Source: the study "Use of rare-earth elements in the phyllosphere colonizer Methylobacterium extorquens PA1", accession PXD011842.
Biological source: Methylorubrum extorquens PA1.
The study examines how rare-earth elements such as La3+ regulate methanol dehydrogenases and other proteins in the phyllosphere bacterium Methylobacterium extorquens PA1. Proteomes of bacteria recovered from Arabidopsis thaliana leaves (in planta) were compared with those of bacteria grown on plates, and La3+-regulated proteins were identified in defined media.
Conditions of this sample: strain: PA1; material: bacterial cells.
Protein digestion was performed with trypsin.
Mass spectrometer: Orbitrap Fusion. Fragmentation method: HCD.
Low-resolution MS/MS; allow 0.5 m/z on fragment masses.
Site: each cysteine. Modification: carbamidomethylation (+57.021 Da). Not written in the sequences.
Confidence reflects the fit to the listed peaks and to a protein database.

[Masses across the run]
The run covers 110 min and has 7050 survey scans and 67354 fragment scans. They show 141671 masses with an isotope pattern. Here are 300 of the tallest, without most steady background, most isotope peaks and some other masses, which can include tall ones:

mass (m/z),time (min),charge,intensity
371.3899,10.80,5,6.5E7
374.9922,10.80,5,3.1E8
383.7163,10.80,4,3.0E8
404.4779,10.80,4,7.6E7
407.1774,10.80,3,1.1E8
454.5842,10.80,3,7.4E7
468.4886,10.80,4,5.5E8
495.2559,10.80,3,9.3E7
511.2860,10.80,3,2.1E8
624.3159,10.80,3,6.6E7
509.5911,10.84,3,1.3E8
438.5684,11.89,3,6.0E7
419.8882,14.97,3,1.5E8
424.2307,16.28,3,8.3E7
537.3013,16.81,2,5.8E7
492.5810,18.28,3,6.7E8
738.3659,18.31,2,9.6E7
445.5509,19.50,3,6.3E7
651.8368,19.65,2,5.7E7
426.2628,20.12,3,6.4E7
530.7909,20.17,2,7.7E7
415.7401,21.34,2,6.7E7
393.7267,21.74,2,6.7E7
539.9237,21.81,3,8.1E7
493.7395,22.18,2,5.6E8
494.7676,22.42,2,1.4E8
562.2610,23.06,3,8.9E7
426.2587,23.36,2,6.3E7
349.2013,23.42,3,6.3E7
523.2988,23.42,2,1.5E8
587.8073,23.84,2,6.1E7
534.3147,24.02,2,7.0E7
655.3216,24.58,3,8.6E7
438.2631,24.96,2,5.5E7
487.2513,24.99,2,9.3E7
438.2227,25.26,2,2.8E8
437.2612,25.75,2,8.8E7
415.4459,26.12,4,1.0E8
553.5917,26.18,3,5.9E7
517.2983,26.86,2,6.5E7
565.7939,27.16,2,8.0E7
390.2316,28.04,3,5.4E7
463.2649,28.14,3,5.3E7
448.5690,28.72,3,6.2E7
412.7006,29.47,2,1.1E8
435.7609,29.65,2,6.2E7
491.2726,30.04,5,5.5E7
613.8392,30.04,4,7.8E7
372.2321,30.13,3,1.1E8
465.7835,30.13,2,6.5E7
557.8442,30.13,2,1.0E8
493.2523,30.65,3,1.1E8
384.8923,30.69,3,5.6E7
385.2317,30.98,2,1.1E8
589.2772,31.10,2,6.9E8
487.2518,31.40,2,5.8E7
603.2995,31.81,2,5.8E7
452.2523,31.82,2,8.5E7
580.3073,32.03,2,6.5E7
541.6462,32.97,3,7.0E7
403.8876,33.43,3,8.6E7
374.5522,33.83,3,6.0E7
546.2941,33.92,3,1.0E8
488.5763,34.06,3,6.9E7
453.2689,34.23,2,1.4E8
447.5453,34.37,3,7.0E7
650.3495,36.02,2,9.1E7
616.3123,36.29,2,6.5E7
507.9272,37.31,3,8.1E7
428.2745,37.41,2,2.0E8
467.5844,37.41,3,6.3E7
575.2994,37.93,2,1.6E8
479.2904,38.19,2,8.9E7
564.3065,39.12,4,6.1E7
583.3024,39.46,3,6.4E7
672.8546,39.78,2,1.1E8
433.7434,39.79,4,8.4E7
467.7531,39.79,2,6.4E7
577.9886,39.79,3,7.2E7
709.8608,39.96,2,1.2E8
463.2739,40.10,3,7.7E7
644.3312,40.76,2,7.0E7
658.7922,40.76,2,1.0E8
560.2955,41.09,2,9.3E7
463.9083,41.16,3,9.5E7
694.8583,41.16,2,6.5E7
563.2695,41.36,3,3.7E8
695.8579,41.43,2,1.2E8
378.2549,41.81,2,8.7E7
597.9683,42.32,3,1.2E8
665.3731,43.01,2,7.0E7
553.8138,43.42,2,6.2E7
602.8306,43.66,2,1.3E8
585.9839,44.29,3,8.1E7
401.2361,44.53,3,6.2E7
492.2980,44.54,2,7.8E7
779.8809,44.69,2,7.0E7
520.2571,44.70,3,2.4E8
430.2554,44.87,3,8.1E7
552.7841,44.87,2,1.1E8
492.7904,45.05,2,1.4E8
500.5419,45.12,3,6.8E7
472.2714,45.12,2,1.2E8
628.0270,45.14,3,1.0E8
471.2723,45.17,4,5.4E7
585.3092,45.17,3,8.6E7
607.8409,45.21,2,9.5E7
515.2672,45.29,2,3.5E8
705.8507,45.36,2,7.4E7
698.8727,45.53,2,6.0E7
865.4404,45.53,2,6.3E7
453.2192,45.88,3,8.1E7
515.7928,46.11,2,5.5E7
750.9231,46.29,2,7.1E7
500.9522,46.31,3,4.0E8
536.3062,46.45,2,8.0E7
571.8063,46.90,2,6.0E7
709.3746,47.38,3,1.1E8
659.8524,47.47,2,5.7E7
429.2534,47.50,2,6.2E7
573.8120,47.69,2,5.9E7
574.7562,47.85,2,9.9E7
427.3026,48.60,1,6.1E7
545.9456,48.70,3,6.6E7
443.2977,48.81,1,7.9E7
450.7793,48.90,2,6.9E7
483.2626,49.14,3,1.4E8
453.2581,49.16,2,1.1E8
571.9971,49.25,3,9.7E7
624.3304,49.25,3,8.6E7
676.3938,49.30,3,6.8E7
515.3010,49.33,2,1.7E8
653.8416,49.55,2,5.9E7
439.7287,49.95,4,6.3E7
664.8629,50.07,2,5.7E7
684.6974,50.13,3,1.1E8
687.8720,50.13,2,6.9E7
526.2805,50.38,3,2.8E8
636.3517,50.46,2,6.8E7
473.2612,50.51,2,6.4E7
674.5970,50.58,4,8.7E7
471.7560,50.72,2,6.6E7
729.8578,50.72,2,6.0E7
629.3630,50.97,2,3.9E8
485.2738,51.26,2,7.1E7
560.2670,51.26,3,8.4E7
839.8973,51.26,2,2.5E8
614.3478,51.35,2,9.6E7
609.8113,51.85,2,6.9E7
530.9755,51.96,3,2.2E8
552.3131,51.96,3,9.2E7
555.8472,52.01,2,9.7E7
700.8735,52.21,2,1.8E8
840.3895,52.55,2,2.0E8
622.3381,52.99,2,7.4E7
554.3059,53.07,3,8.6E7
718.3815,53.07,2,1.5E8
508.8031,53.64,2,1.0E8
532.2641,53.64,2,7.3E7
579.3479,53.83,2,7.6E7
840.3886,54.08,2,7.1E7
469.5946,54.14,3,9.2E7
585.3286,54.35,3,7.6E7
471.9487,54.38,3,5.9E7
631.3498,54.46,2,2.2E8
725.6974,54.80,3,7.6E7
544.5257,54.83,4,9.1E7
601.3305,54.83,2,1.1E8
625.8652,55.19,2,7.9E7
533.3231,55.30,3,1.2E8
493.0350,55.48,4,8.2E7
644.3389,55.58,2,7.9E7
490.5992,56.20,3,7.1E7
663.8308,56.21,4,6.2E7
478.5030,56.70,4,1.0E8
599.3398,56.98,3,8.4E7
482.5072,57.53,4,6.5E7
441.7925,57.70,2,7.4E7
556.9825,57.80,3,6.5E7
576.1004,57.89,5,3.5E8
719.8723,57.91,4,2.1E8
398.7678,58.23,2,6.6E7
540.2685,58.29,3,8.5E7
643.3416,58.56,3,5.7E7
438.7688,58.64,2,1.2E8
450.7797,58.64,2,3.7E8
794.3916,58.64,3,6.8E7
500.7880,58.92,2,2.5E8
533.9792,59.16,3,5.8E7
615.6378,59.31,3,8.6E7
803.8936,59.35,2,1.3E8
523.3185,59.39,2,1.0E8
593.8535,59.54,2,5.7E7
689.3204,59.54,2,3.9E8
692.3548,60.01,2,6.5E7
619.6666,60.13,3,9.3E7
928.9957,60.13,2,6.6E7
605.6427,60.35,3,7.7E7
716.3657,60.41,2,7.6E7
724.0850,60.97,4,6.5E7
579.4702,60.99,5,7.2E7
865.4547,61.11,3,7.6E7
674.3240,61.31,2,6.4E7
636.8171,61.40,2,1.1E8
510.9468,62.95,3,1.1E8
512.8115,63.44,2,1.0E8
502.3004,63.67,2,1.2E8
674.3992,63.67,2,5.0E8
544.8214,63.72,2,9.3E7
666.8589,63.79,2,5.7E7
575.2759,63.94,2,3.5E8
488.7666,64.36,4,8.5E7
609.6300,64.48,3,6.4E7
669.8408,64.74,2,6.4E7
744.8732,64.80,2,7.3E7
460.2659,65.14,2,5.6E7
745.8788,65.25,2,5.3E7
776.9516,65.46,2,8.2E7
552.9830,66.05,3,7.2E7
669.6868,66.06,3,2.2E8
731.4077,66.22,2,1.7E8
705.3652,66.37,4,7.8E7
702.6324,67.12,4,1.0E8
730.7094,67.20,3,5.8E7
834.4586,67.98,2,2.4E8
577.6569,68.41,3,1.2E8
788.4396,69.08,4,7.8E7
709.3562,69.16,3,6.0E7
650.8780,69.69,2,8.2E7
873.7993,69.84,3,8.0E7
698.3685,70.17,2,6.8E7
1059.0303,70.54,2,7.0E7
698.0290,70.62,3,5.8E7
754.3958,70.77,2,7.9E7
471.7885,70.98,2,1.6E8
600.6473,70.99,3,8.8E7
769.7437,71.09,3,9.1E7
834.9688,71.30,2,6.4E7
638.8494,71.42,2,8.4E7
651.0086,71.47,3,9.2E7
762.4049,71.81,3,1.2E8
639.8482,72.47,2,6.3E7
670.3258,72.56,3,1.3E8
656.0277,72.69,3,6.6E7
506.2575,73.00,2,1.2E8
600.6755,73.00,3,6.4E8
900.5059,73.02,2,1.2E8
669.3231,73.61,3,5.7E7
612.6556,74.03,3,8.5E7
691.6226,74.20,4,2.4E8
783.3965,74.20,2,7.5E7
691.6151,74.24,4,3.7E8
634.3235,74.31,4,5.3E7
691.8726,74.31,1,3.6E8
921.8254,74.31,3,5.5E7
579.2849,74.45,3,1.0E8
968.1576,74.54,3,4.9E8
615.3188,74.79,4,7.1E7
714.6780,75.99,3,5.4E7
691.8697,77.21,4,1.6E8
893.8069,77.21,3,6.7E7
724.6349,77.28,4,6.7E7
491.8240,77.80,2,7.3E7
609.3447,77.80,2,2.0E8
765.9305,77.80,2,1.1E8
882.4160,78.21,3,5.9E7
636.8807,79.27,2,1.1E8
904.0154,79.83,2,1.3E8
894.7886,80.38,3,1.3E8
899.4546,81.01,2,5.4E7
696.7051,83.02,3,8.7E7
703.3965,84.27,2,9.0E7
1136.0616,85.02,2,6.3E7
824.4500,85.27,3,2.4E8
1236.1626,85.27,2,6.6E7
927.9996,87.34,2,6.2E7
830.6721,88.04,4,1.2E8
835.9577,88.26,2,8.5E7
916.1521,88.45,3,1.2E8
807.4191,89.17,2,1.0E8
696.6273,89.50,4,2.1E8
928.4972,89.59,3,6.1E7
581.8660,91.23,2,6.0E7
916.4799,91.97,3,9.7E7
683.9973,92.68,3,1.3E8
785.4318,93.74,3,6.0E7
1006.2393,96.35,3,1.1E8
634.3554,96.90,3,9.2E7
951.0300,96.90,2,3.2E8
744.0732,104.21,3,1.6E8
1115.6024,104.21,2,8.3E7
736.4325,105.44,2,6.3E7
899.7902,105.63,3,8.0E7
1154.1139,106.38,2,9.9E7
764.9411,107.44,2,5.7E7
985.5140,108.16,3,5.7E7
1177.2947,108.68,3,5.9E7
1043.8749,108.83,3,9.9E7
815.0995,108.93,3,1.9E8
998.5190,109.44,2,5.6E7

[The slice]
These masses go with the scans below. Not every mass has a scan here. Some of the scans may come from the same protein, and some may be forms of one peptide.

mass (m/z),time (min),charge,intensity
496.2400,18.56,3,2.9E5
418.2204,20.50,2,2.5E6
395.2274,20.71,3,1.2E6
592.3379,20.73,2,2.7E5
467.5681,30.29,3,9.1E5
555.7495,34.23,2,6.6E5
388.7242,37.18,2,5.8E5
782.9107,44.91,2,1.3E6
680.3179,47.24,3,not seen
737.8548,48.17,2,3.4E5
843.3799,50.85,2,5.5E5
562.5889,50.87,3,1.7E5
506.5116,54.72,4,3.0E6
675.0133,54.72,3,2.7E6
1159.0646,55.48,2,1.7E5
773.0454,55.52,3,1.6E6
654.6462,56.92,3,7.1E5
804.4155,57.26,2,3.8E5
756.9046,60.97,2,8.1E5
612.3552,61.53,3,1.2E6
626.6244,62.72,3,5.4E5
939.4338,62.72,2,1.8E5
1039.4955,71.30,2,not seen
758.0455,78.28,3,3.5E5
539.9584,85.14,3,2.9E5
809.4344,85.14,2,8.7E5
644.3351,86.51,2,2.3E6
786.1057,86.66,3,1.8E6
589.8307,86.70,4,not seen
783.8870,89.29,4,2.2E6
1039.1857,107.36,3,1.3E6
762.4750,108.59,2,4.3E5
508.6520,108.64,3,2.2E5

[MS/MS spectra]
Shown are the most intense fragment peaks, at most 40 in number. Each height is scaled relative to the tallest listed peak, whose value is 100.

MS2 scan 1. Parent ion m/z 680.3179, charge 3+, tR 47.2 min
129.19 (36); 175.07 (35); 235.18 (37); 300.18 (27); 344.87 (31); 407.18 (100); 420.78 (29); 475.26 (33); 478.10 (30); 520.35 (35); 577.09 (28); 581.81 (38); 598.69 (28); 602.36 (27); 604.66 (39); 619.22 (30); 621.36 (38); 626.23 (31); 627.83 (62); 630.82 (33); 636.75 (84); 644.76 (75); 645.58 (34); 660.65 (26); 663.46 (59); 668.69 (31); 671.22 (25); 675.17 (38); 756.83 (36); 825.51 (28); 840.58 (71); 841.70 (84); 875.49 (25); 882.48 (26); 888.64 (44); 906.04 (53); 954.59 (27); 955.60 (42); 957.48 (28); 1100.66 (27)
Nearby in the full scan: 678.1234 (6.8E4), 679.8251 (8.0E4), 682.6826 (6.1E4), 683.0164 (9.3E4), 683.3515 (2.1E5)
Annotation: y1 175.07, y9++ 420.78, y5 475.26, y10++ 478.10, y17+++ 604.66, y12++ 627.83, y18+++ 636.75, y9 840.58, y17++ 906.04, y18++ or b8-NH3 954.59, y10 955.60
Likeliest peptide: MPKDAELWLDGGHNADGGR [confident]
Protein: tetrahydrofolate synthase (BK022_18030, A0A1S1P3F1, Methylorubrum extorquens)

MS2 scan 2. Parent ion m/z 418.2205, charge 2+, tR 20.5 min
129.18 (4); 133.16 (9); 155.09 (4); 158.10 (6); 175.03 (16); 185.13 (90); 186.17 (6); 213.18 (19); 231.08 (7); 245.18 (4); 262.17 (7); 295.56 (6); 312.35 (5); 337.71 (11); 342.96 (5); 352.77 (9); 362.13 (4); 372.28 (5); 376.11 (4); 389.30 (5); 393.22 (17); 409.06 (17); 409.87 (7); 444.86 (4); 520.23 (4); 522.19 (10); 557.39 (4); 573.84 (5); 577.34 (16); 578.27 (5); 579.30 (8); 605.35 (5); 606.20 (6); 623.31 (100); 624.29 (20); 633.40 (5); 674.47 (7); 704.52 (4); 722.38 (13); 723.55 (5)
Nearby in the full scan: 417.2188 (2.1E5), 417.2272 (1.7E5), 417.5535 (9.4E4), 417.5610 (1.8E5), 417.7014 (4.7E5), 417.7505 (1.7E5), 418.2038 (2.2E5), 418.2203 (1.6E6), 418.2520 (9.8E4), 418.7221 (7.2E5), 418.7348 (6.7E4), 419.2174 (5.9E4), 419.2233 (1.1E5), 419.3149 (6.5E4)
Annotation: y1-NH3 158.10, y1 175.03, a2 185.13, b2 213.18, y2-NH3 245.18, y2 262.17, y5++ 312.35, y6-H2O++ 352.77, y3-NH3 376.11, y3 393.22, p-H2O++ 409.06, y4 522.19, y5-H2O 605.35, y5-NH3 606.20, y5 623.31, y5 isotope 624.29, a6 633.40, y6 722.38, y6 isotope 723.55
Likeliest peptide: IVTEMSR [confident]
Protein: Invasion associated locus b family protein (KEC54_18135, A0AAX3WA76, Methylorubrum extorquens)

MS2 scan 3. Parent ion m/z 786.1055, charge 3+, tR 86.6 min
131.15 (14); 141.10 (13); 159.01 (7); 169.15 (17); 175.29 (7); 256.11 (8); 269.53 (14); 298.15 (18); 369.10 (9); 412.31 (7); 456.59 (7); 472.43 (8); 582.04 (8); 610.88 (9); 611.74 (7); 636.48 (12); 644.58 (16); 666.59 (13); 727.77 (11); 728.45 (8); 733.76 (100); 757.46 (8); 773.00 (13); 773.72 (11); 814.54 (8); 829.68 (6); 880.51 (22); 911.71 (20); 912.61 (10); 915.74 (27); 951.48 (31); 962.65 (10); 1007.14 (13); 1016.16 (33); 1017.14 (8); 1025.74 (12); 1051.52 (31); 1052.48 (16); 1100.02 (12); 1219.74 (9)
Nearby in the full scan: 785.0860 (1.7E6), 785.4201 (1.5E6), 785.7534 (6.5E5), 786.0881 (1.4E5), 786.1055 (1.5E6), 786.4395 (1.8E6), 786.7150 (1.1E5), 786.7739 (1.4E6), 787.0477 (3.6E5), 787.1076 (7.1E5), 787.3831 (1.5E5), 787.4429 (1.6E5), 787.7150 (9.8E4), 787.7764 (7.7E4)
Annotation: a2 131.15, b2-H2O 141.10, b2 159.01, y1 175.29, b3 256.11, y4 472.43, y11++ 582.04, y6 644.58, b14++ 666.59, y22+++ 733.76, y15++ 773.00, y8 814.54, y16++ 829.68, y17++ 880.51, y9 911.71, y9 isotope 912.61, y18++ 915.74, y19++ 951.48, y10 1025.74, y21++ 1051.52, y22++ 1100.02, y12 1219.74
Likeliest peptide: SAPAEAATLLVIGHNPGLGDLALR [confident]
Protein: Phosphoglycerate mutase (TK0001_0671, A0A2N9AIZ5, Methylorubrum extorquens)

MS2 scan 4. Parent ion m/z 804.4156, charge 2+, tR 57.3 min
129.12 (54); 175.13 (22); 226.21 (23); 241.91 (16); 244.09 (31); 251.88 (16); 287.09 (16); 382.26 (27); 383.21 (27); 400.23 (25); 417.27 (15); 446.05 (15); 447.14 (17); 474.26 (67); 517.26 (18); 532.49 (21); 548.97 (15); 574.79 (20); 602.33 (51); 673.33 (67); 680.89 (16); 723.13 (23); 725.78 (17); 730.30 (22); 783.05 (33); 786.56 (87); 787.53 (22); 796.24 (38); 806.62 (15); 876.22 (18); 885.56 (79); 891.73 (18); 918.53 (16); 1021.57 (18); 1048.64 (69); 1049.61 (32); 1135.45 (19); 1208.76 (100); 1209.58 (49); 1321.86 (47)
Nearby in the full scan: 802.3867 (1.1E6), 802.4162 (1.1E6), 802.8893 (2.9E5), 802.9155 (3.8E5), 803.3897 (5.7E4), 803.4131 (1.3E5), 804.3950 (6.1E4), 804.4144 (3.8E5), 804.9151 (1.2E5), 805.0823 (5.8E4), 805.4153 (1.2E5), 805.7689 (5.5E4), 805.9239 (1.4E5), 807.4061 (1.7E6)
Annotation: y1 175.13, b2 287.09, b3-H2O 382.26, b3-NH3 383.21, b3 400.23, y4 474.26, y5 602.33, y6 673.33, y7 786.56, y7 isotope 787.53, p-NH3++ 796.24, y8 885.56, b7-NH3 918.53, y9 1048.64, y9 isotope 1049.61, y10 1208.76, y10 isotope 1209.58, y11 1321.86
Likeliest peptide: [Carbamyl]-DKLCYVIAQPTTR [tentative]; or DK[Carbamyl]LCYVIAQPTTR [doubtful]
The peaks do not settle the modification site.
Protein: Invasion associated locus b family protein (KEC54_18135, A0AAX3WA76, Methylorubrum extorquens)

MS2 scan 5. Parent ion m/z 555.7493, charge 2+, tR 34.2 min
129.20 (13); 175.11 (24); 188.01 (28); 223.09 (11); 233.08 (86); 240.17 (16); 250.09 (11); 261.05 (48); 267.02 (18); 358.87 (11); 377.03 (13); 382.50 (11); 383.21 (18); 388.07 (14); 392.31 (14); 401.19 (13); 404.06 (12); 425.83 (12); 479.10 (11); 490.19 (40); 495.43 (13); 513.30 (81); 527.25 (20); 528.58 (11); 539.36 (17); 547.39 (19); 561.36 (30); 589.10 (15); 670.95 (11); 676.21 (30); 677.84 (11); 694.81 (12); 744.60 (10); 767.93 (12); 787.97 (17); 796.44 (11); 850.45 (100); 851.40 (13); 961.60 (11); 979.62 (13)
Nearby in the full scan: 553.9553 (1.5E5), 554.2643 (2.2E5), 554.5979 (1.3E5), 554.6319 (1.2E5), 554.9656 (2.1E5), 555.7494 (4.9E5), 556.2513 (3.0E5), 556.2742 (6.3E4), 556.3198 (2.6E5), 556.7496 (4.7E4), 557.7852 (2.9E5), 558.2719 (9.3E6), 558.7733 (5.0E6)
Annotation: y1 175.11, a2 233.08, b2 261.05, y3 377.03, y7++ 382.50, y8++ 425.83, y4 490.19, y5 561.36, y6 676.21, y8 850.45, y8 isotope 851.40, y9 979.62
Likeliest peptide: MESSDALMAR [confident]
Protein: tetrahydrofolate synthase (BK022_18030, A0A1S1P3F1, Methylorubrum extorquens)

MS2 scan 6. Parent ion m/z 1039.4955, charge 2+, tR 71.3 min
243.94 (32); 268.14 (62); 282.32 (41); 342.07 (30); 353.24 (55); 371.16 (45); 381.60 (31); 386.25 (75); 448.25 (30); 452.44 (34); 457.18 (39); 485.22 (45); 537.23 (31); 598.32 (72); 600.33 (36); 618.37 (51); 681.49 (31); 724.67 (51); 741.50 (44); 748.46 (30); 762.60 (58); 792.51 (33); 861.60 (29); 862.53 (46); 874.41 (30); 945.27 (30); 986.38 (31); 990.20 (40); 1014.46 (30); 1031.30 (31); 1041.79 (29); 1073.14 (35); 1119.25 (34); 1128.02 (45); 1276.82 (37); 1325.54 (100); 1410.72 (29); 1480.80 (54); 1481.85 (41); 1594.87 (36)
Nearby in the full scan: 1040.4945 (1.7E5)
Annotation: b4 386.25, y3 448.25, b5 485.22, b6 598.32, y5-H2O 600.33, y5 618.37, y8 861.60, y14 1480.80, y14 isotope 1481.85
Likeliest peptide: GCPAVIAAQDYAGADAVLCR [fairly confident]
Protein: tetrahydrofolate synthase (BK022_18030, A0A1S1P3F1, Methylorubrum extorquens)

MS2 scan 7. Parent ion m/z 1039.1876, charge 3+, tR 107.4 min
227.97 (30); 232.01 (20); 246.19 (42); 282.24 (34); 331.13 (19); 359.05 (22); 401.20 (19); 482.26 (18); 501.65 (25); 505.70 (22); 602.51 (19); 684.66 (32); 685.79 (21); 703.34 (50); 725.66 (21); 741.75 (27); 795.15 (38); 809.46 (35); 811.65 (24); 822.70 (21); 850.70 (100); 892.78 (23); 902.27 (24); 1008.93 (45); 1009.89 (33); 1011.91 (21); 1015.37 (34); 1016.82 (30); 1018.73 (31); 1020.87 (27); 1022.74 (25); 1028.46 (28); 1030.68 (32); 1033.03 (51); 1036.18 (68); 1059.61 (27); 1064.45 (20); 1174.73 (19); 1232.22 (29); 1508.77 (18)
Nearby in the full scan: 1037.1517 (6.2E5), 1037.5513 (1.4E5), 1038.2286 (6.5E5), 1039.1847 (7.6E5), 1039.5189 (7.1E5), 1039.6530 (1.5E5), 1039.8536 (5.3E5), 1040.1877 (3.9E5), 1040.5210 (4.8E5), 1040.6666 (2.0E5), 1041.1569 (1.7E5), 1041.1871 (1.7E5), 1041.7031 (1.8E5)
Annotation: y2 232.01, b3 246.19, y6 602.51, y7 703.34, b8 741.75, y8 850.70
Likeliest peptide: SSALPPGMQQAVPLAVFGDWNVFTNGAQGR [fairly confident]
Protein: Invasion associated locus b family protein (KEC54_18135, A0AAX3WA76, Methylorubrum extorquens)

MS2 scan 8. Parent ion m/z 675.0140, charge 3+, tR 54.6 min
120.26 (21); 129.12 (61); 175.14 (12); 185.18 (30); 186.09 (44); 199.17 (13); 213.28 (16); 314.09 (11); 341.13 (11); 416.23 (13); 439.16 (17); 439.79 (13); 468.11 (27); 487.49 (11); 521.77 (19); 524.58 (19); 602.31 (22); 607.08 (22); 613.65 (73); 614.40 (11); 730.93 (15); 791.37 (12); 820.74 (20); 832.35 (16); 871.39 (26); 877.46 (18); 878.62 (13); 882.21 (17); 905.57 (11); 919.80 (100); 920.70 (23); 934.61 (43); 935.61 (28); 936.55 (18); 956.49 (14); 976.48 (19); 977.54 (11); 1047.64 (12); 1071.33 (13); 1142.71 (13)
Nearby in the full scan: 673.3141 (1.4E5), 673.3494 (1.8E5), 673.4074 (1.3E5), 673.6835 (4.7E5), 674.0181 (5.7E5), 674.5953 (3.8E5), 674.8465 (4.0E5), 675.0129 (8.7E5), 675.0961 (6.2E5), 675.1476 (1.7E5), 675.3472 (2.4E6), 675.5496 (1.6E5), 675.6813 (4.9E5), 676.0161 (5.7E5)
Annotation: y1 175.14, b2 186.09, b6++ 314.09, y3 416.23, y8++ 439.16, y9++ 468.11, y4 487.49, y10++ 524.58, y5 or b12++ 602.31, y17+++ 613.65, y15++ 820.74, y16++ 871.39, y8 877.46, y8 isotope 878.62, y17++ 919.80, y9 934.61, y9 isotope 935.61, b9 976.48, b9 isotope 977.54, y10 1047.64
Likeliest peptide: GKPTQDDYALGGFADALKR [confident]
Protein: Invasion associated locus b family protein (KEC54_18135, A0AAX3WA76, Methylorubrum extorquens)

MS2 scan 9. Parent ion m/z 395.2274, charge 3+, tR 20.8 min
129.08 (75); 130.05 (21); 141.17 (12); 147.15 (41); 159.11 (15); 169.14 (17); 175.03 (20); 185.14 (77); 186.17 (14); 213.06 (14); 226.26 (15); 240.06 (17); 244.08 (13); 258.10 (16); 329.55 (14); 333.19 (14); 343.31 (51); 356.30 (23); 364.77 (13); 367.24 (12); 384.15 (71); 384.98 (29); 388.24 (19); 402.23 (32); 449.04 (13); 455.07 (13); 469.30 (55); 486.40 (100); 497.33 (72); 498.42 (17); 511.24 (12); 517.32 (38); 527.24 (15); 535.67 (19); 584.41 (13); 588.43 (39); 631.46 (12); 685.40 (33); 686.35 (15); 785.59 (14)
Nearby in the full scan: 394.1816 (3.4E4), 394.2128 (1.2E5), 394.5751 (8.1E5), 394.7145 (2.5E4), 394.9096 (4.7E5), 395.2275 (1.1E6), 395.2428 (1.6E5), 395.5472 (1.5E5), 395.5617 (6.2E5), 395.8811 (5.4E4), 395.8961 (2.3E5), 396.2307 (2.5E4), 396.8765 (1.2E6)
Annotation: y1-H2O 129.08, y1 147.15, a2 185.14, b2 213.06, y2-NH3 258.10, y6++ 364.77, y3 388.24, y9++ 486.40, y10++ 535.67, y5 631.46, y7 785.59
Likeliest peptide: LVGEGPKDLQK [confident]
Protein: Phosphoglycerate mutase (TK0001_0671, A0A2N9AIZ5, Methylorubrum extorquens)

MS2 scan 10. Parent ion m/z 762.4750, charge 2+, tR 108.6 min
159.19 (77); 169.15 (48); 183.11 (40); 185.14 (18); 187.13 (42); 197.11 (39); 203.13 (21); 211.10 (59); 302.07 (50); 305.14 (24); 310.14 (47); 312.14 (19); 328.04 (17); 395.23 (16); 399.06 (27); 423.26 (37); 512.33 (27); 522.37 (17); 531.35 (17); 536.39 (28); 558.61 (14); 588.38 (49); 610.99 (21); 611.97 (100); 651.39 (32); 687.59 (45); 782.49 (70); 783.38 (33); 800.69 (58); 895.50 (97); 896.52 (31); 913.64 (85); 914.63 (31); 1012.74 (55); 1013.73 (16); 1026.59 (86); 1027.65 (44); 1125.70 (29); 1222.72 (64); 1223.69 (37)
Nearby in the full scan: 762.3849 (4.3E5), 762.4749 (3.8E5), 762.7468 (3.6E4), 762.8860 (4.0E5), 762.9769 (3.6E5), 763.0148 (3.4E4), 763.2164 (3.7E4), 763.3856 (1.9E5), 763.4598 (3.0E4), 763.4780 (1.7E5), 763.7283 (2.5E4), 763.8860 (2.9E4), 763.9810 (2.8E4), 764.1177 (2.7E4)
Annotation: b2-H2O 185.14, b2 203.13, b3 302.07, y3 305.14, b4 399.06, b5 512.33, y5 531.35, y6 588.38, y12++ 611.97, y7 687.59, y8 800.69, y9 913.64, y9 isotope 914.63, y10 1012.74, y10 isotope 1013.73, y11 1125.70, y12 1222.72, y12 isotope 1223.69
Likeliest peptide: SDVPLVLIVGLLGTK [confident]
Protein: tetrahydrofolate synthase (BK022_18030, A0A1S1P3F1, Methylorubrum extorquens)

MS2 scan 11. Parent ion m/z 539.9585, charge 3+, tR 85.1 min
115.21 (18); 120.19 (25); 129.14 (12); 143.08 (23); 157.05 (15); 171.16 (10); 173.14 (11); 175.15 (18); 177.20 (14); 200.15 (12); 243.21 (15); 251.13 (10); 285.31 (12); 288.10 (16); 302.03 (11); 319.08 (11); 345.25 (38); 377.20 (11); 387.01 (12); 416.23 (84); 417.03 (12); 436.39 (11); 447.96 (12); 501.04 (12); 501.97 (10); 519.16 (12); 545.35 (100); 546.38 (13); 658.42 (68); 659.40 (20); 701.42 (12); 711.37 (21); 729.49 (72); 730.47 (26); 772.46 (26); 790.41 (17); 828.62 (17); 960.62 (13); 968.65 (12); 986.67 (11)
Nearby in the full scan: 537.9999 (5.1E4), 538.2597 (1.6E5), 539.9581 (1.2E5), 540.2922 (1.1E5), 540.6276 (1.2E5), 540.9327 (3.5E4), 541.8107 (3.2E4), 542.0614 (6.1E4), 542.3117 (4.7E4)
Annotation: a2 115.21, imm. F 120.19, b2 143.08, y1-H2O 157.05, y3++ 173.14, y1 175.15, b3 200.15, y2 288.10, y3 345.25, y4 416.23, y4 isotope 417.03, b10-H2O++ 436.39, b6 519.16, y5 545.35, y5 isotope 546.38, y6 658.42, y6 isotope 659.40, y7 729.49, y7 isotope 730.47, b9 790.41, y8 828.62, b11 960.62, y10 986.67
Likeliest peptide: AAGFGDIGTVALEAGLR [confident]
Protein: tetrahydrofolate synthase (BK022_18030, A0A1S1P3F1, Methylorubrum extorquens)

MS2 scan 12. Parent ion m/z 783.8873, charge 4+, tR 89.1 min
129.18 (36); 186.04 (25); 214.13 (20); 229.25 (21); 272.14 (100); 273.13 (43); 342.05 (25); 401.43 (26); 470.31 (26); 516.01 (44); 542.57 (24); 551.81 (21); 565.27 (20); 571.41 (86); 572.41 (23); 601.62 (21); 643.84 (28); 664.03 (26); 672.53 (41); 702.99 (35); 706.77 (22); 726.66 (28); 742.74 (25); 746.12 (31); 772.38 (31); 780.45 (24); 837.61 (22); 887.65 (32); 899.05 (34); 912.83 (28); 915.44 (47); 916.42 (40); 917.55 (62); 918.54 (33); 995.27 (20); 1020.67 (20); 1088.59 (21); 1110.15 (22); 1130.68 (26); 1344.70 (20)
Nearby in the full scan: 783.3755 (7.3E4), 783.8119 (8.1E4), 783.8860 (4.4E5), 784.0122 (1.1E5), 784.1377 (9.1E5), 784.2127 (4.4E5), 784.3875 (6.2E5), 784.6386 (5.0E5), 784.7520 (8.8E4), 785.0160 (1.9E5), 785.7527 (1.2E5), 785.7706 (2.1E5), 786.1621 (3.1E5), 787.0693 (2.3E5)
Annotation: no assignments
Likeliest peptide: unknown

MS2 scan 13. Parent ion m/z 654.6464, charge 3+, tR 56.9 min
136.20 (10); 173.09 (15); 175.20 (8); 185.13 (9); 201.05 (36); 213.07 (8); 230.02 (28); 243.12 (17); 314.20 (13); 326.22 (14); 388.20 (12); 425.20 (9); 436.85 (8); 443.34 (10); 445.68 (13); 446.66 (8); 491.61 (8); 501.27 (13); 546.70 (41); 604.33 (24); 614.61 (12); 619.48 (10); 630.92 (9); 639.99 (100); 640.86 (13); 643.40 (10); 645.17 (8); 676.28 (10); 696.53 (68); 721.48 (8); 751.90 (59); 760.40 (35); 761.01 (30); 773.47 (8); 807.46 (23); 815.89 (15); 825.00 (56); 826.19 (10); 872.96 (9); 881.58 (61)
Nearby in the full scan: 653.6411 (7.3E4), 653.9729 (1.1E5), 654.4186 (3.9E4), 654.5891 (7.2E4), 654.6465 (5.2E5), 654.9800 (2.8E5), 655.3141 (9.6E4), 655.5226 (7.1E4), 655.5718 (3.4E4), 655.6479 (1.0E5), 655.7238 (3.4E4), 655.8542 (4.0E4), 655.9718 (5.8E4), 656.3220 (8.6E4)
Annotation: a2 173.09, y1 175.20, b2 201.05, b3 314.20, b4-H2O 425.20, b4 443.34, y7++ 445.68, y9++ 546.70, y10++ 604.33, y11-H2O++ or y16+++ 630.92, y11++ 639.99, y12++ 696.53, y13++ 760.40, y14-H2O++ 815.89, y14++ 825.00, y15++ 881.58
Likeliest peptide: AELEQIADSDEVREAMR [confident]
Protein: Thioredoxin domain-containing protein (TK0001_4503, A0A2N9AUT4, Methylorubrum extorquens)

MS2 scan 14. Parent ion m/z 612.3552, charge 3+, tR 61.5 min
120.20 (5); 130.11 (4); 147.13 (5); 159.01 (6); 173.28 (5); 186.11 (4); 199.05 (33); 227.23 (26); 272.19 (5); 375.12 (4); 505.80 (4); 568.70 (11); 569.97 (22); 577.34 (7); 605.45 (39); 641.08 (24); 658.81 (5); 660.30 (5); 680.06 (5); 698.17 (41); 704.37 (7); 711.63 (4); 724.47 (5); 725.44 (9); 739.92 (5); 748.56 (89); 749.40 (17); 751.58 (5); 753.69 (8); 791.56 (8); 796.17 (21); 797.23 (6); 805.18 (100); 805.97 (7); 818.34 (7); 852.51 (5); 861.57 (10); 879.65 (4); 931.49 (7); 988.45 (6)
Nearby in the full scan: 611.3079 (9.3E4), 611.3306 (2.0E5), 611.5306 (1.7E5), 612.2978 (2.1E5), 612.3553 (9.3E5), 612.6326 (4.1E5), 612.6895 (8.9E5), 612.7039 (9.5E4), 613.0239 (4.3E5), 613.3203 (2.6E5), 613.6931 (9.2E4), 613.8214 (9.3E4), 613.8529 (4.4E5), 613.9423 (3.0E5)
Annotation: a2 199.05, b2 227.23, y17-H2O+++ 568.70, y11++ 569.97, y12++ 605.45, y13++ 641.08, y14++ 698.17, y7 725.44, y15++ 748.56, b15++ 753.69, y16-H2O++ 796.17, y16++ 805.18, y17-H2O++ 852.51, y17++ 861.57
Likeliest peptide: LLLTNAAGSLRPEIGPGR [confident]
Protein: Purine nucleoside phosphorylase (xapA, Q8VMV0, Methylorubrum extorquens)

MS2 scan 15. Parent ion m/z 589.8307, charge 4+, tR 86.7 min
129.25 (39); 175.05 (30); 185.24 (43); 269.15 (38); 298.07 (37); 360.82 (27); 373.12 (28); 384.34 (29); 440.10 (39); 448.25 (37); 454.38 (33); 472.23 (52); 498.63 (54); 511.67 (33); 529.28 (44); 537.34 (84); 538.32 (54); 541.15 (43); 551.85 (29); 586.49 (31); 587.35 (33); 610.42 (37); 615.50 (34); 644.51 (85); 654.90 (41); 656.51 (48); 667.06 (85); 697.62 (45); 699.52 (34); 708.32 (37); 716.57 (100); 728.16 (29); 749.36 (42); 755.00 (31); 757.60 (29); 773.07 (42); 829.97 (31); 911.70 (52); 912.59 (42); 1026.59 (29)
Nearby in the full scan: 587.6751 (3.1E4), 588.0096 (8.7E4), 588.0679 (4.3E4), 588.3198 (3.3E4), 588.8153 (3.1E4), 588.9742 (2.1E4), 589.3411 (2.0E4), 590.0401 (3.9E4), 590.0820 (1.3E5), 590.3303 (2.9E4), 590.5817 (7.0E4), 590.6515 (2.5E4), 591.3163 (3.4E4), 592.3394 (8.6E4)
The same neutral mass as scan 3, in a different charge state and at about the same time. Shared peaks include scan 3's y1, y6, y9, y15++ and y16++.
Annotation: y1 175.05, y5 587.35, y12++ 610.42, y6 644.51, b8 699.52, y14++ 716.57, y7 757.60, y15++ 773.07, y16++ 829.97, y9 911.70
Likeliest peptide: SAPAEAATLLVIGHNPGLGDLALR [fairly confident]
Protein: Phosphoglycerate mutase (TK0001_0671, A0A2N9AIZ5, Methylorubrum extorquens)

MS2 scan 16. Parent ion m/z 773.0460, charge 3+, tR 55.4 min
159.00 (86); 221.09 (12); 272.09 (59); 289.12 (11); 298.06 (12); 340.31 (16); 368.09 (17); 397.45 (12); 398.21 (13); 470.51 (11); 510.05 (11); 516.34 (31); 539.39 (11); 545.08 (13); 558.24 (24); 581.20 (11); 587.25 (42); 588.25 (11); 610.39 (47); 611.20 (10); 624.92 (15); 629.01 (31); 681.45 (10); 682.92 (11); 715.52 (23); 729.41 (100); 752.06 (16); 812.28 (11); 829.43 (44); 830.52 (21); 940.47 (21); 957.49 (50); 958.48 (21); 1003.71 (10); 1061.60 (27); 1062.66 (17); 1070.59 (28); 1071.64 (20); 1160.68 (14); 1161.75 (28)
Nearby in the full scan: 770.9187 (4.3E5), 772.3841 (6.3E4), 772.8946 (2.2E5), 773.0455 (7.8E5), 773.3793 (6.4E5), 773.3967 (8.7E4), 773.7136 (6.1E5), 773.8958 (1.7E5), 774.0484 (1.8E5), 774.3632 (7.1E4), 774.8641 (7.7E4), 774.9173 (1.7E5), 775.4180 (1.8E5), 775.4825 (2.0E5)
Annotation: imm. W 159.00, b2 221.09, y2 272.09, y4 516.34, y5 587.25, y5 isotope 588.25, y10++ 629.01, y6 715.52, b7-H2O 729.41, y7 829.43, y7 isotope 830.52, y8-NH3 940.47, y8 957.49, y8 isotope 958.48, b10 1061.60, b10 isotope 1062.66, y9 1070.59, y9 isotope 1071.64
Likeliest peptide: YGLVAKDENAWIQNQADEPR [confident]
Protein: Invasion associated locus b family protein (KEC54_18135, A0AAX3WA76, Methylorubrum extorquens)

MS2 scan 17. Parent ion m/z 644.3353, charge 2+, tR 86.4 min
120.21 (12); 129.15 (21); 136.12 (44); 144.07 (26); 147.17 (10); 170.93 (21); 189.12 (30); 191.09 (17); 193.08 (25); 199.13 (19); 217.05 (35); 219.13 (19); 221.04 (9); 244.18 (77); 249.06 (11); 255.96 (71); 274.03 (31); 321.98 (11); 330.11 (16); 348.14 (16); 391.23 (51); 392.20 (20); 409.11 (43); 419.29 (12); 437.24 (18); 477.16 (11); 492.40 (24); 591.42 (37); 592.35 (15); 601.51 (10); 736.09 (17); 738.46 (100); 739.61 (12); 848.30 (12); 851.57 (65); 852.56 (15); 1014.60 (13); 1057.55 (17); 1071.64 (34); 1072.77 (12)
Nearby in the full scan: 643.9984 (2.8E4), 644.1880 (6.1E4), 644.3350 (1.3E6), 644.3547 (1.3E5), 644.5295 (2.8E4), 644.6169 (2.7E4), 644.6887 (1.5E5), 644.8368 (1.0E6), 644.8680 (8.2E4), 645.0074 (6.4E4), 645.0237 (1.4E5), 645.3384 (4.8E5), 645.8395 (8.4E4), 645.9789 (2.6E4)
Annotation: imm. F 120.21, y1-H2O 129.15, imm. Y 136.12, y1 147.17, a2 189.12, b2-H2O 199.13, b2 217.05, y2 244.18, b3 274.03, y3 391.23, b4-H2O 419.29, b4 437.24, y4 492.40, y5 591.42, y5 isotope 592.35, y6 738.46, y6 isotope 739.61, y7 851.57, y7 isotope 852.56, y8 1014.60, y9 1071.64, y9 isotope 1072.77
Likeliest peptide: DTGYLFVTFPK [confident]
Protein: Invasion associated locus b family protein (KEC54_18135, A0AAX3WA76, Methylorubrum extorquens)

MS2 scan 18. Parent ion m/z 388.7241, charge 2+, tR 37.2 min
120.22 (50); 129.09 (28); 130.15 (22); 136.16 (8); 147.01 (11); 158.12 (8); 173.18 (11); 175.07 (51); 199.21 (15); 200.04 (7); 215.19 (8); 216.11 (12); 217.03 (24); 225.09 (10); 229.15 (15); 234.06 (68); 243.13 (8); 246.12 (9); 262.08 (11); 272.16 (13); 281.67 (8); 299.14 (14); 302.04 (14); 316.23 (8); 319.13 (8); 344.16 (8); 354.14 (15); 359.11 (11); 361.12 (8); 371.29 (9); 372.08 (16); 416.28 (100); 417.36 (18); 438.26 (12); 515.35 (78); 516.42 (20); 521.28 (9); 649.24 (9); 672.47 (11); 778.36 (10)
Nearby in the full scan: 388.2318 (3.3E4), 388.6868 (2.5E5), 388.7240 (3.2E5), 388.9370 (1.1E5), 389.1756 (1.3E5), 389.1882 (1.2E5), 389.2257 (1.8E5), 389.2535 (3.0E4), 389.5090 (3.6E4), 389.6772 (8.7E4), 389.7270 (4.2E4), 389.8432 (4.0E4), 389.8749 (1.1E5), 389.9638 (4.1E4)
Annotation: imm. F 120.22, y1-NH3 158.12, y1 175.07, y2-NH3 229.15, a2 234.06, y2 246.12, b2 262.08, b3-NH3 344.16, y3 359.11, b3 361.12, y4 416.28, y4 isotope 417.36, y5 515.35, y5 isotope 516.42
Likeliest peptide: NFVGLAR [confident]
Protein: tetrahydrofolate synthase (BK022_18030, A0A1S1P3F1, Methylorubrum extorquens)

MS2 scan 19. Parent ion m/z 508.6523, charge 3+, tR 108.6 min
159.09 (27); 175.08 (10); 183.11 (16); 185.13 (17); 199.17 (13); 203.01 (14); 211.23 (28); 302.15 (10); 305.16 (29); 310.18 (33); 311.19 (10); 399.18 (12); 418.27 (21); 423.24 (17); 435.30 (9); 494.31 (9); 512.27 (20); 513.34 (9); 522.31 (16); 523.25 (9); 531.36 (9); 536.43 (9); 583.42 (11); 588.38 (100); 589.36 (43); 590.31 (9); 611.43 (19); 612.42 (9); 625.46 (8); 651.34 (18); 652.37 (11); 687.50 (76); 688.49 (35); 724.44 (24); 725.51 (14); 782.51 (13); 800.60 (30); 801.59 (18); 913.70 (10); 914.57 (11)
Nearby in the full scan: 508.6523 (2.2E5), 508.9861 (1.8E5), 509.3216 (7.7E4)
Same neutral mass as scan 10, at another charge and at about the same time. The peaks in common include that scan's b4, b5, y3, y5, y6, y7, y8 and y9.
Annotation: a2 175.08, b2-H2O 185.13, b2 203.01, b3 302.15, y3 305.16, b4 399.18, y4 418.27, b5-H2O 494.31, b5 512.27, y5 531.36, y6 588.38, y6 isotope 589.36, b6 611.43, b6 isotope 612.42, y7 687.50, y7 isotope 688.49, b7 724.44, b7 isotope 725.51, y8-H2O 782.51, y8 800.60, y8 isotope 801.59, y9 913.70
Likeliest peptide: SDVPLVLIVGLLGTK [confident]
Protein: tetrahydrofolate synthase (BK022_18030, A0A1S1P3F1, Methylorubrum extorquens)

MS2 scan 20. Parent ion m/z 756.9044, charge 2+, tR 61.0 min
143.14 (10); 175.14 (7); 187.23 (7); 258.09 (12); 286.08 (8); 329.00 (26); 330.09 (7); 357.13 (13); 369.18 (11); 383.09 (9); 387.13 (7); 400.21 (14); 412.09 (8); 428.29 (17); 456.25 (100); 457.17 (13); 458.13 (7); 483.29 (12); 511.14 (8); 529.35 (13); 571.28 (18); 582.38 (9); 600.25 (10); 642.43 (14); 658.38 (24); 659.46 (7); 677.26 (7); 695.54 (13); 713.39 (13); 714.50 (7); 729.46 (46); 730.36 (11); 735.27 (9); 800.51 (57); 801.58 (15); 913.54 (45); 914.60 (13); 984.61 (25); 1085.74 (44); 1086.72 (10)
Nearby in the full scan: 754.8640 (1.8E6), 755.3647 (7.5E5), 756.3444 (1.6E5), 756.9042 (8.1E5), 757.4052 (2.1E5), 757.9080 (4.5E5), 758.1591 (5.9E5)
Annotation: b2 143.14, y1 175.14, b4 329.00, a5 400.21, b5 428.29, y4 456.25, y4 isotope 457.17, b6-H2O 511.14, b6 529.35, y5 571.28, b7-H2O 582.38, b7 600.25, y6 658.38, y6 isotope 659.46, b8-H2O 695.54, b8 713.39, b8 isotope 714.50, y7 729.46, y7 isotope 730.36, y8 800.51, y8 isotope 801.58, y9 913.54, y9 isotope 914.60, y10 984.61, y11 1085.74, y11 isotope 1086.72
Likeliest peptide: AAADVTALAASDPALR [confident]
Protein: Thioredoxin domain-containing protein (TK0001_4503, A0A2N9AUT4, Methylorubrum extorquens)

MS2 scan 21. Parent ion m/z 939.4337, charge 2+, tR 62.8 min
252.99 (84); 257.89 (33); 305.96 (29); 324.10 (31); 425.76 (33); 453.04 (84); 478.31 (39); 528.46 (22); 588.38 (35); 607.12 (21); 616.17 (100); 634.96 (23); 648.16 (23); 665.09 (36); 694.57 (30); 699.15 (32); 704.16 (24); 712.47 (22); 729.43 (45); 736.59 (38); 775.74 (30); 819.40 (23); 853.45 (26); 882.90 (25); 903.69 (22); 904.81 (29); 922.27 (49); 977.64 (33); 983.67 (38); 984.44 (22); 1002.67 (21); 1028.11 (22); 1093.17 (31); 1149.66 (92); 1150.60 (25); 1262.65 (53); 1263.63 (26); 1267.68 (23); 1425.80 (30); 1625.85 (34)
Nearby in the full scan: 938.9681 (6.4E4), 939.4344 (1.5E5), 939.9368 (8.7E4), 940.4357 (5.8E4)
Annotation: b2 252.99, b3 324.10, b4 453.04, y4 478.31, b5 616.17, b6 729.43, b14++ 736.59, y9 977.64, b9 1002.67, y11 1149.66, y11 isotope 1150.60, y12 1262.65, y12 isotope 1263.63, y13 1425.80, y15 1625.85
Likeliest peptide: DHAEYLGDTVEAVAMEK [confident]
Protein: tetrahydrofolate synthase (BK022_18030, A0A1S1P3F1, Methylorubrum extorquens)

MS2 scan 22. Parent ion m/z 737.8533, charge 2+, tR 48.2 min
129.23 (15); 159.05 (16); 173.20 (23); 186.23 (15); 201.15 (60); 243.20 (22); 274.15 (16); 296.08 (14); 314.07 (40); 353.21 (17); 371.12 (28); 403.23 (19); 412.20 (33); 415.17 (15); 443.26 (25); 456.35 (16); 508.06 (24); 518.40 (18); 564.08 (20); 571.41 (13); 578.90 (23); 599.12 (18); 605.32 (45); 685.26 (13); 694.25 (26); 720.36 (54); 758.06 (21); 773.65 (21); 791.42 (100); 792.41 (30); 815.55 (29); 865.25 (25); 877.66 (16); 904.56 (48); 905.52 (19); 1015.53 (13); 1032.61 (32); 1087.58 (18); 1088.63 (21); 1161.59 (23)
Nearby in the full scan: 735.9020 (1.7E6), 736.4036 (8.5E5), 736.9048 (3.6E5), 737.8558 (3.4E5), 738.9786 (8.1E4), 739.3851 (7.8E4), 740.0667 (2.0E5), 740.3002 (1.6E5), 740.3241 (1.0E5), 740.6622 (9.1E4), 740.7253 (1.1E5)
Relative to scan 13, this peptide measures about 487.23 Da lighter. Shared peaks include that scan's b2, b3 and b4.
Annotation: a2 173.20, b2 201.15, y2 274.15, b3 314.07, y3 403.23, a4 415.17, b4 443.26, y4 518.40, b5 571.41, y5 605.32, y6 720.36, y7 791.42, y7 isotope 792.41, y8 904.56, y8 isotope 905.52, y9-NH3 1015.53, y9 1032.61, y10 1161.59
Likeliest peptide: AELEQIADSDEVR [confident]
Protein: Thioredoxin domain-containing protein (TK0001_4503, A0A2N9AUT4, Methylorubrum extorquens)

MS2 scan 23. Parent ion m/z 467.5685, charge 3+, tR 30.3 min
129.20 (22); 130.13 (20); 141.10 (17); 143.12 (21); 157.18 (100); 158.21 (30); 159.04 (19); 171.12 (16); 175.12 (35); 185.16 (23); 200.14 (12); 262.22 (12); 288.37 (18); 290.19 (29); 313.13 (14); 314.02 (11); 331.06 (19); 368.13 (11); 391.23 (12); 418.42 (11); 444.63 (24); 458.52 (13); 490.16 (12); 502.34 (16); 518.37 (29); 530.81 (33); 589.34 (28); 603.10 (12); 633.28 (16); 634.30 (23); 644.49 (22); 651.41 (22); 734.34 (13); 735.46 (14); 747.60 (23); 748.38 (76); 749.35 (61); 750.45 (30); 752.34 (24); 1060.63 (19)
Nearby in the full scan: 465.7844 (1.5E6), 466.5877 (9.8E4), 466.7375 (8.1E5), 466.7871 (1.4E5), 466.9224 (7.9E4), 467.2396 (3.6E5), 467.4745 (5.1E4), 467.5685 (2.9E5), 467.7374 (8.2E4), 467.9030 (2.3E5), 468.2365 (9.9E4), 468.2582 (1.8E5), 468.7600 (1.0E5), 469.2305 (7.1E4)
Annotation: a2 143.12, y1-H2O 157.18, b2 171.12, y1 175.12, a3 200.14, y2 290.19, y4 490.16, y9++ 502.34, y10++ 530.81, y5 589.34, y13++ 644.49, y6-H2O 734.34, y6-NH3 735.46, y6 752.34, y10 1060.63
Likeliest peptide: LGGIGGGHYVAEDR [confident]
Protein: tetrahydrofolate synthase (BK022_18030, A0A1S1P3F1, Methylorubrum extorquens)

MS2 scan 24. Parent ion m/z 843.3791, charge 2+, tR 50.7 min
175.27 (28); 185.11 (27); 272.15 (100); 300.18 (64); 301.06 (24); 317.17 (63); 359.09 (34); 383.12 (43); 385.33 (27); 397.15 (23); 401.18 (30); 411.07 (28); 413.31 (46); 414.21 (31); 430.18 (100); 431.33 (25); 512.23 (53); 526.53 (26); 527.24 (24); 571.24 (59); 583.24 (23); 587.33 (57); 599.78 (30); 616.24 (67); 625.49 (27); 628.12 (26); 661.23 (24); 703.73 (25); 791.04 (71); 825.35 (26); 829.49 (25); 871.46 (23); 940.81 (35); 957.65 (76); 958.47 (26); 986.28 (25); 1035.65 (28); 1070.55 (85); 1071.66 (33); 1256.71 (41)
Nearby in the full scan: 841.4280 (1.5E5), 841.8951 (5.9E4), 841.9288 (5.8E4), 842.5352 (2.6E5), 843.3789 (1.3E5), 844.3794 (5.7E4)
Relative to scan 16, this peptide measures about 631.37 Da lighter. Shared peaks include scan 16's y2, y5, y7, y8 and y9. Shifted by that mass: that scan's b10 to 430.18 (b4 here).
Annotation: y1 175.27, y2 272.15, b3 359.09, y3 401.18, b4 430.18, b4 isotope 431.33, y5 587.33, b5 616.24, y7 829.49, y8 957.65, y8 isotope 958.47, y9 1070.55, y9 isotope 1071.66, y10 1256.71
Likeliest peptide: DENAWIQNQADEPR [confident]
Protein: Invasion associated locus b family protein (KEC54_18135, A0AAX3WA76, Methylorubrum extorquens)

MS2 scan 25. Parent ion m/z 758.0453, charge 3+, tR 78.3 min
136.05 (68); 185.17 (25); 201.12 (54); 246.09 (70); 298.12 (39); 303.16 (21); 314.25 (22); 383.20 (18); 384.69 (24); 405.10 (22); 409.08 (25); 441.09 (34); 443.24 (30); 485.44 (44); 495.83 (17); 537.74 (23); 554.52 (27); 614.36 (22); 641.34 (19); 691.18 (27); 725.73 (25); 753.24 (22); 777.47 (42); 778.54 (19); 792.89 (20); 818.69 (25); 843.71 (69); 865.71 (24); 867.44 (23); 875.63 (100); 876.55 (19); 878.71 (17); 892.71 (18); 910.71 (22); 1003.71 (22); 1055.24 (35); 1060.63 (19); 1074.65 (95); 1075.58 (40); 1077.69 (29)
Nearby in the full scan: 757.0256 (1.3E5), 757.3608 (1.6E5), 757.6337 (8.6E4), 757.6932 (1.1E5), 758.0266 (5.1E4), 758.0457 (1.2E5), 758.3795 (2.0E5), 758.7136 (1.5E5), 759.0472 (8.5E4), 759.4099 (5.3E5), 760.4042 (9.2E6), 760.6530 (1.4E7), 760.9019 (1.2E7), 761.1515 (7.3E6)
Annotation: imm. Y 136.05, b2 201.12, y2 246.09, b3 314.25, y5 485.44, y10++ 537.74, y6 614.36, b6 641.34, y7 777.47, y7 isotope 778.54, y10 1074.65, y10 isotope 1075.58
Likeliest peptide: AELPETPMETVPSIYEAPAAR [fairly confident]
Protein: Phosphoglycerate mutase (TK0001_0671, A0A2N9AIZ5, Methylorubrum extorquens)

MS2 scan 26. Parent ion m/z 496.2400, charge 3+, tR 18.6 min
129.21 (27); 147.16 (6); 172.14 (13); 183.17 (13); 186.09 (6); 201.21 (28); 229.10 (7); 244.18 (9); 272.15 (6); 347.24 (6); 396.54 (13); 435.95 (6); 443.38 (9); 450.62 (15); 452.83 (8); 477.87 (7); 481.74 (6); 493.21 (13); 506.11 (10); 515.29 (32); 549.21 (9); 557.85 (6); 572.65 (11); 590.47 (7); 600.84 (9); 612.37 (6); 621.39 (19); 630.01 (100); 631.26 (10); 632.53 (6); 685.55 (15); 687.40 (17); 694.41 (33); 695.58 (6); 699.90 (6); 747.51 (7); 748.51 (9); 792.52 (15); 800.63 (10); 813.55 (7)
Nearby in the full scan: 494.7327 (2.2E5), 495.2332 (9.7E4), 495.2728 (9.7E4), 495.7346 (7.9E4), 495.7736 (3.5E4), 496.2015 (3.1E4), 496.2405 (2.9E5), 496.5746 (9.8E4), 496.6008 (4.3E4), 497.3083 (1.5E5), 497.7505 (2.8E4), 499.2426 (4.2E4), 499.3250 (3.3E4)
Annotation: b3++ 172.14, a2 201.21, b2 229.10, y8++ 450.62, y9++ 515.29, y10++ 572.65, y5 590.47, y11++ 630.01, y12-H2O++ 685.55, y6 687.40, y12++ 694.41
Likeliest peptide: VENDEGRPVANMR [confident]
Protein: Thioredoxin domain-containing protein (TK0001_4503, A0A2N9AUT4, Methylorubrum extorquens)

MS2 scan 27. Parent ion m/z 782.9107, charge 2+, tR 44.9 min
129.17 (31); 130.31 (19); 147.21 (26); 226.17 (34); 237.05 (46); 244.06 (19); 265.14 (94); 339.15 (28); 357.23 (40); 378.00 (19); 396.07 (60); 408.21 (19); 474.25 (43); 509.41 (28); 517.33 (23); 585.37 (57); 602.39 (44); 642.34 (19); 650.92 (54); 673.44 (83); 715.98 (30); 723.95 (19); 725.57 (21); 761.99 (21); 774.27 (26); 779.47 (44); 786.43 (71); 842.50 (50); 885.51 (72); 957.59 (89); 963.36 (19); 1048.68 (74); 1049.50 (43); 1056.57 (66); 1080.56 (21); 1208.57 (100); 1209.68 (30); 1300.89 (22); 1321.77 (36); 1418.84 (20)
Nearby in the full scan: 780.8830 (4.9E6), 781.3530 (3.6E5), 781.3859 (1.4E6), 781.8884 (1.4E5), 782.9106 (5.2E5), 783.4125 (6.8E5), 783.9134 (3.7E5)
Annotation: b2-H2O 226.17, b2 244.06, b3-H2O 339.15, b3 357.23, y4 474.25, b4 517.33, y5-NH3 585.37, y5 602.39, y6 673.44, y12++ 725.57, p-H2O++ 774.27, b6 779.47, y7 786.43, y8 885.51, y9 1048.68, y9 isotope 1049.50, y10 1208.57, y10 isotope 1209.68, y11 1321.77
Likeliest peptide: DKLCYVIAQPTTR [confident]
Protein: Invasion associated locus b family protein (KEC54_18135, A0AAX3WA76, Methylorubrum extorquens)

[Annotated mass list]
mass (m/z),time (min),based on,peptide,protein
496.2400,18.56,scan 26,VENDEGRPVANMR,Thioredoxin domain-containing protein (A0A2N9AUT4)
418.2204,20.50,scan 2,IVTEMSR,Invasion associated locus b family protein (A0AAX3WA76)
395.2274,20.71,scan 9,LVGEGPKDLQK,Phosphoglycerate mutase (A0A2N9AIZ5)
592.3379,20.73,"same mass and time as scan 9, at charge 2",LVGEGPKDLQK,Phosphoglycerate mutase (A0A2N9AIZ5)
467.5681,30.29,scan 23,LGGIGGGHYVAEDR,tetrahydrofolate synthase (A0A1S1P3F1)
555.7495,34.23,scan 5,MESSDALMAR,tetrahydrofolate synthase (A0A1S1P3F1)
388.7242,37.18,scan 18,NFVGLAR,tetrahydrofolate synthase (A0A1S1P3F1)
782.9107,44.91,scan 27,DKLCYVIAQPTTR,Invasion associated locus b family protein (A0AAX3WA76)
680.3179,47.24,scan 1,MPKDAELWLDGGHNADGGR,tetrahydrofolate synthase (A0A1S1P3F1)
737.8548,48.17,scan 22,AELEQIADSDEVR,Thioredoxin domain-containing protein (A0A2N9AUT4)
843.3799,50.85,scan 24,DENAWIQNQADEPR,Invasion associated locus b family protein (A0AAX3WA76)
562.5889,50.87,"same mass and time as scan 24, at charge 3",DENAWIQNQADEPR,Invasion associated locus b family protein (A0AAX3WA76)
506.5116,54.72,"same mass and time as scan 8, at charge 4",GKPTQDDYALGGFADALKR,Invasion associated locus b family protein (A0AAX3WA76)
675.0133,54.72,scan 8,GKPTQDDYALGGFADALKR,Invasion associated locus b family protein (A0AAX3WA76)
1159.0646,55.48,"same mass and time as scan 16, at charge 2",YGLVAKDENAWIQNQADEPR,Invasion associated locus b family protein (A0AAX3WA76)
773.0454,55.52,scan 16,YGLVAKDENAWIQNQADEPR,Invasion associated locus b family protein (A0AAX3WA76)
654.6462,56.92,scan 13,AELEQIADSDEVREAMR,Thioredoxin domain-containing protein (A0A2N9AUT4)
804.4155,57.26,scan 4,[Carbamyl]-DKLCYVIAQPTTR (site uncertain),Invasion associated locus b family protein (A0AAX3WA76)
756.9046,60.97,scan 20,AAADVTALAASDPALR,Thioredoxin domain-containing protein (A0A2N9AUT4)
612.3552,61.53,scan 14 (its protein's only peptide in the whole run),LLLTNAAGSLRPEIGPGR,xapA (rests on one peptide)
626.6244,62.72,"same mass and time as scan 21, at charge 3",DHAEYLGDTVEAVAMEK,tetrahydrofolate synthase (A0A1S1P3F1)
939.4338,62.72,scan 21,DHAEYLGDTVEAVAMEK,tetrahydrofolate synthase (A0A1S1P3F1)
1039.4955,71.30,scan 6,GCPAVIAAQDYAGADAVLCR,tetrahydrofolate synthase (A0A1S1P3F1)
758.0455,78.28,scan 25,AELPETPMETVPSIYEAPAAR,Phosphoglycerate mutase (A0A2N9AIZ5)
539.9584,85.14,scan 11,AAGFGDIGTVALEAGLR,tetrahydrofolate synthase (A0A1S1P3F1)
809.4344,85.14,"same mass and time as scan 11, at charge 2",AAGFGDIGTVALEAGLR,tetrahydrofolate synthase (A0A1S1P3F1)
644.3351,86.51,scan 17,DTGYLFVTFPK,Invasion associated locus b family protein (A0AAX3WA76)
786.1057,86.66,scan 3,SAPAEAATLLVIGHNPGLGDLALR,Phosphoglycerate mutase (A0A2N9AIZ5)
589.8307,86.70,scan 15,SAPAEAATLLVIGHNPGLGDLALR,Phosphoglycerate mutase (A0A2N9AIZ5)
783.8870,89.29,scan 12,unknown,-
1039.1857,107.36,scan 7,SSALPPGMQQAVPLAVFGDWNVFTNGAQGR,Invasion associated locus b family protein (A0AAX3WA76)
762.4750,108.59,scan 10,SDVPLVLIVGLLGTK,tetrahydrofolate synthase (A0A1S1P3F1)
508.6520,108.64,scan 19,SDVPLVLIVGLLGTK,tetrahydrofolate synthase (A0A1S1P3F1)

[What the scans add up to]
- Scans 1, 5, 6, 10, 11, 18, 19, 21 and 23: 8 peptides of tetrahydrofolate synthase (BK022_18030, A0A1S1P3F1, Methylorubrum extorquens). These scans cover residues 1-10, 87-100, 169-185, 192-211, 271-287, 307-325, 338-352 and 360-366 of its 441 residues.
- Scans 2, 4, 7, 8, 16, 17, 24 and 27: 7 peptides of Invasion associated locus b family protein (KEC54_18135, A0AAX3WA76, Methylorubrum extorquens). These scans cover residues 62-104, 112-122, 164-190 and 203-221 of its 227 residues.
- Scans 3, 9, 15 and 25: 3 peptides of Phosphoglycerate mutase (TK0001_0671, A0A2N9AIZ5, Methylorubrum extorquens). These scans cover residues 68-88 and 95-129 of its 176 residues.
- Scans 13, 20, 22 and 26: 4 peptides of Thioredoxin domain-containing protein (TK0001_4503, A0A2N9AUT4, Methylorubrum extorquens). These scans cover residues 32-44, 85-100 and 163-179 of its 228 residues.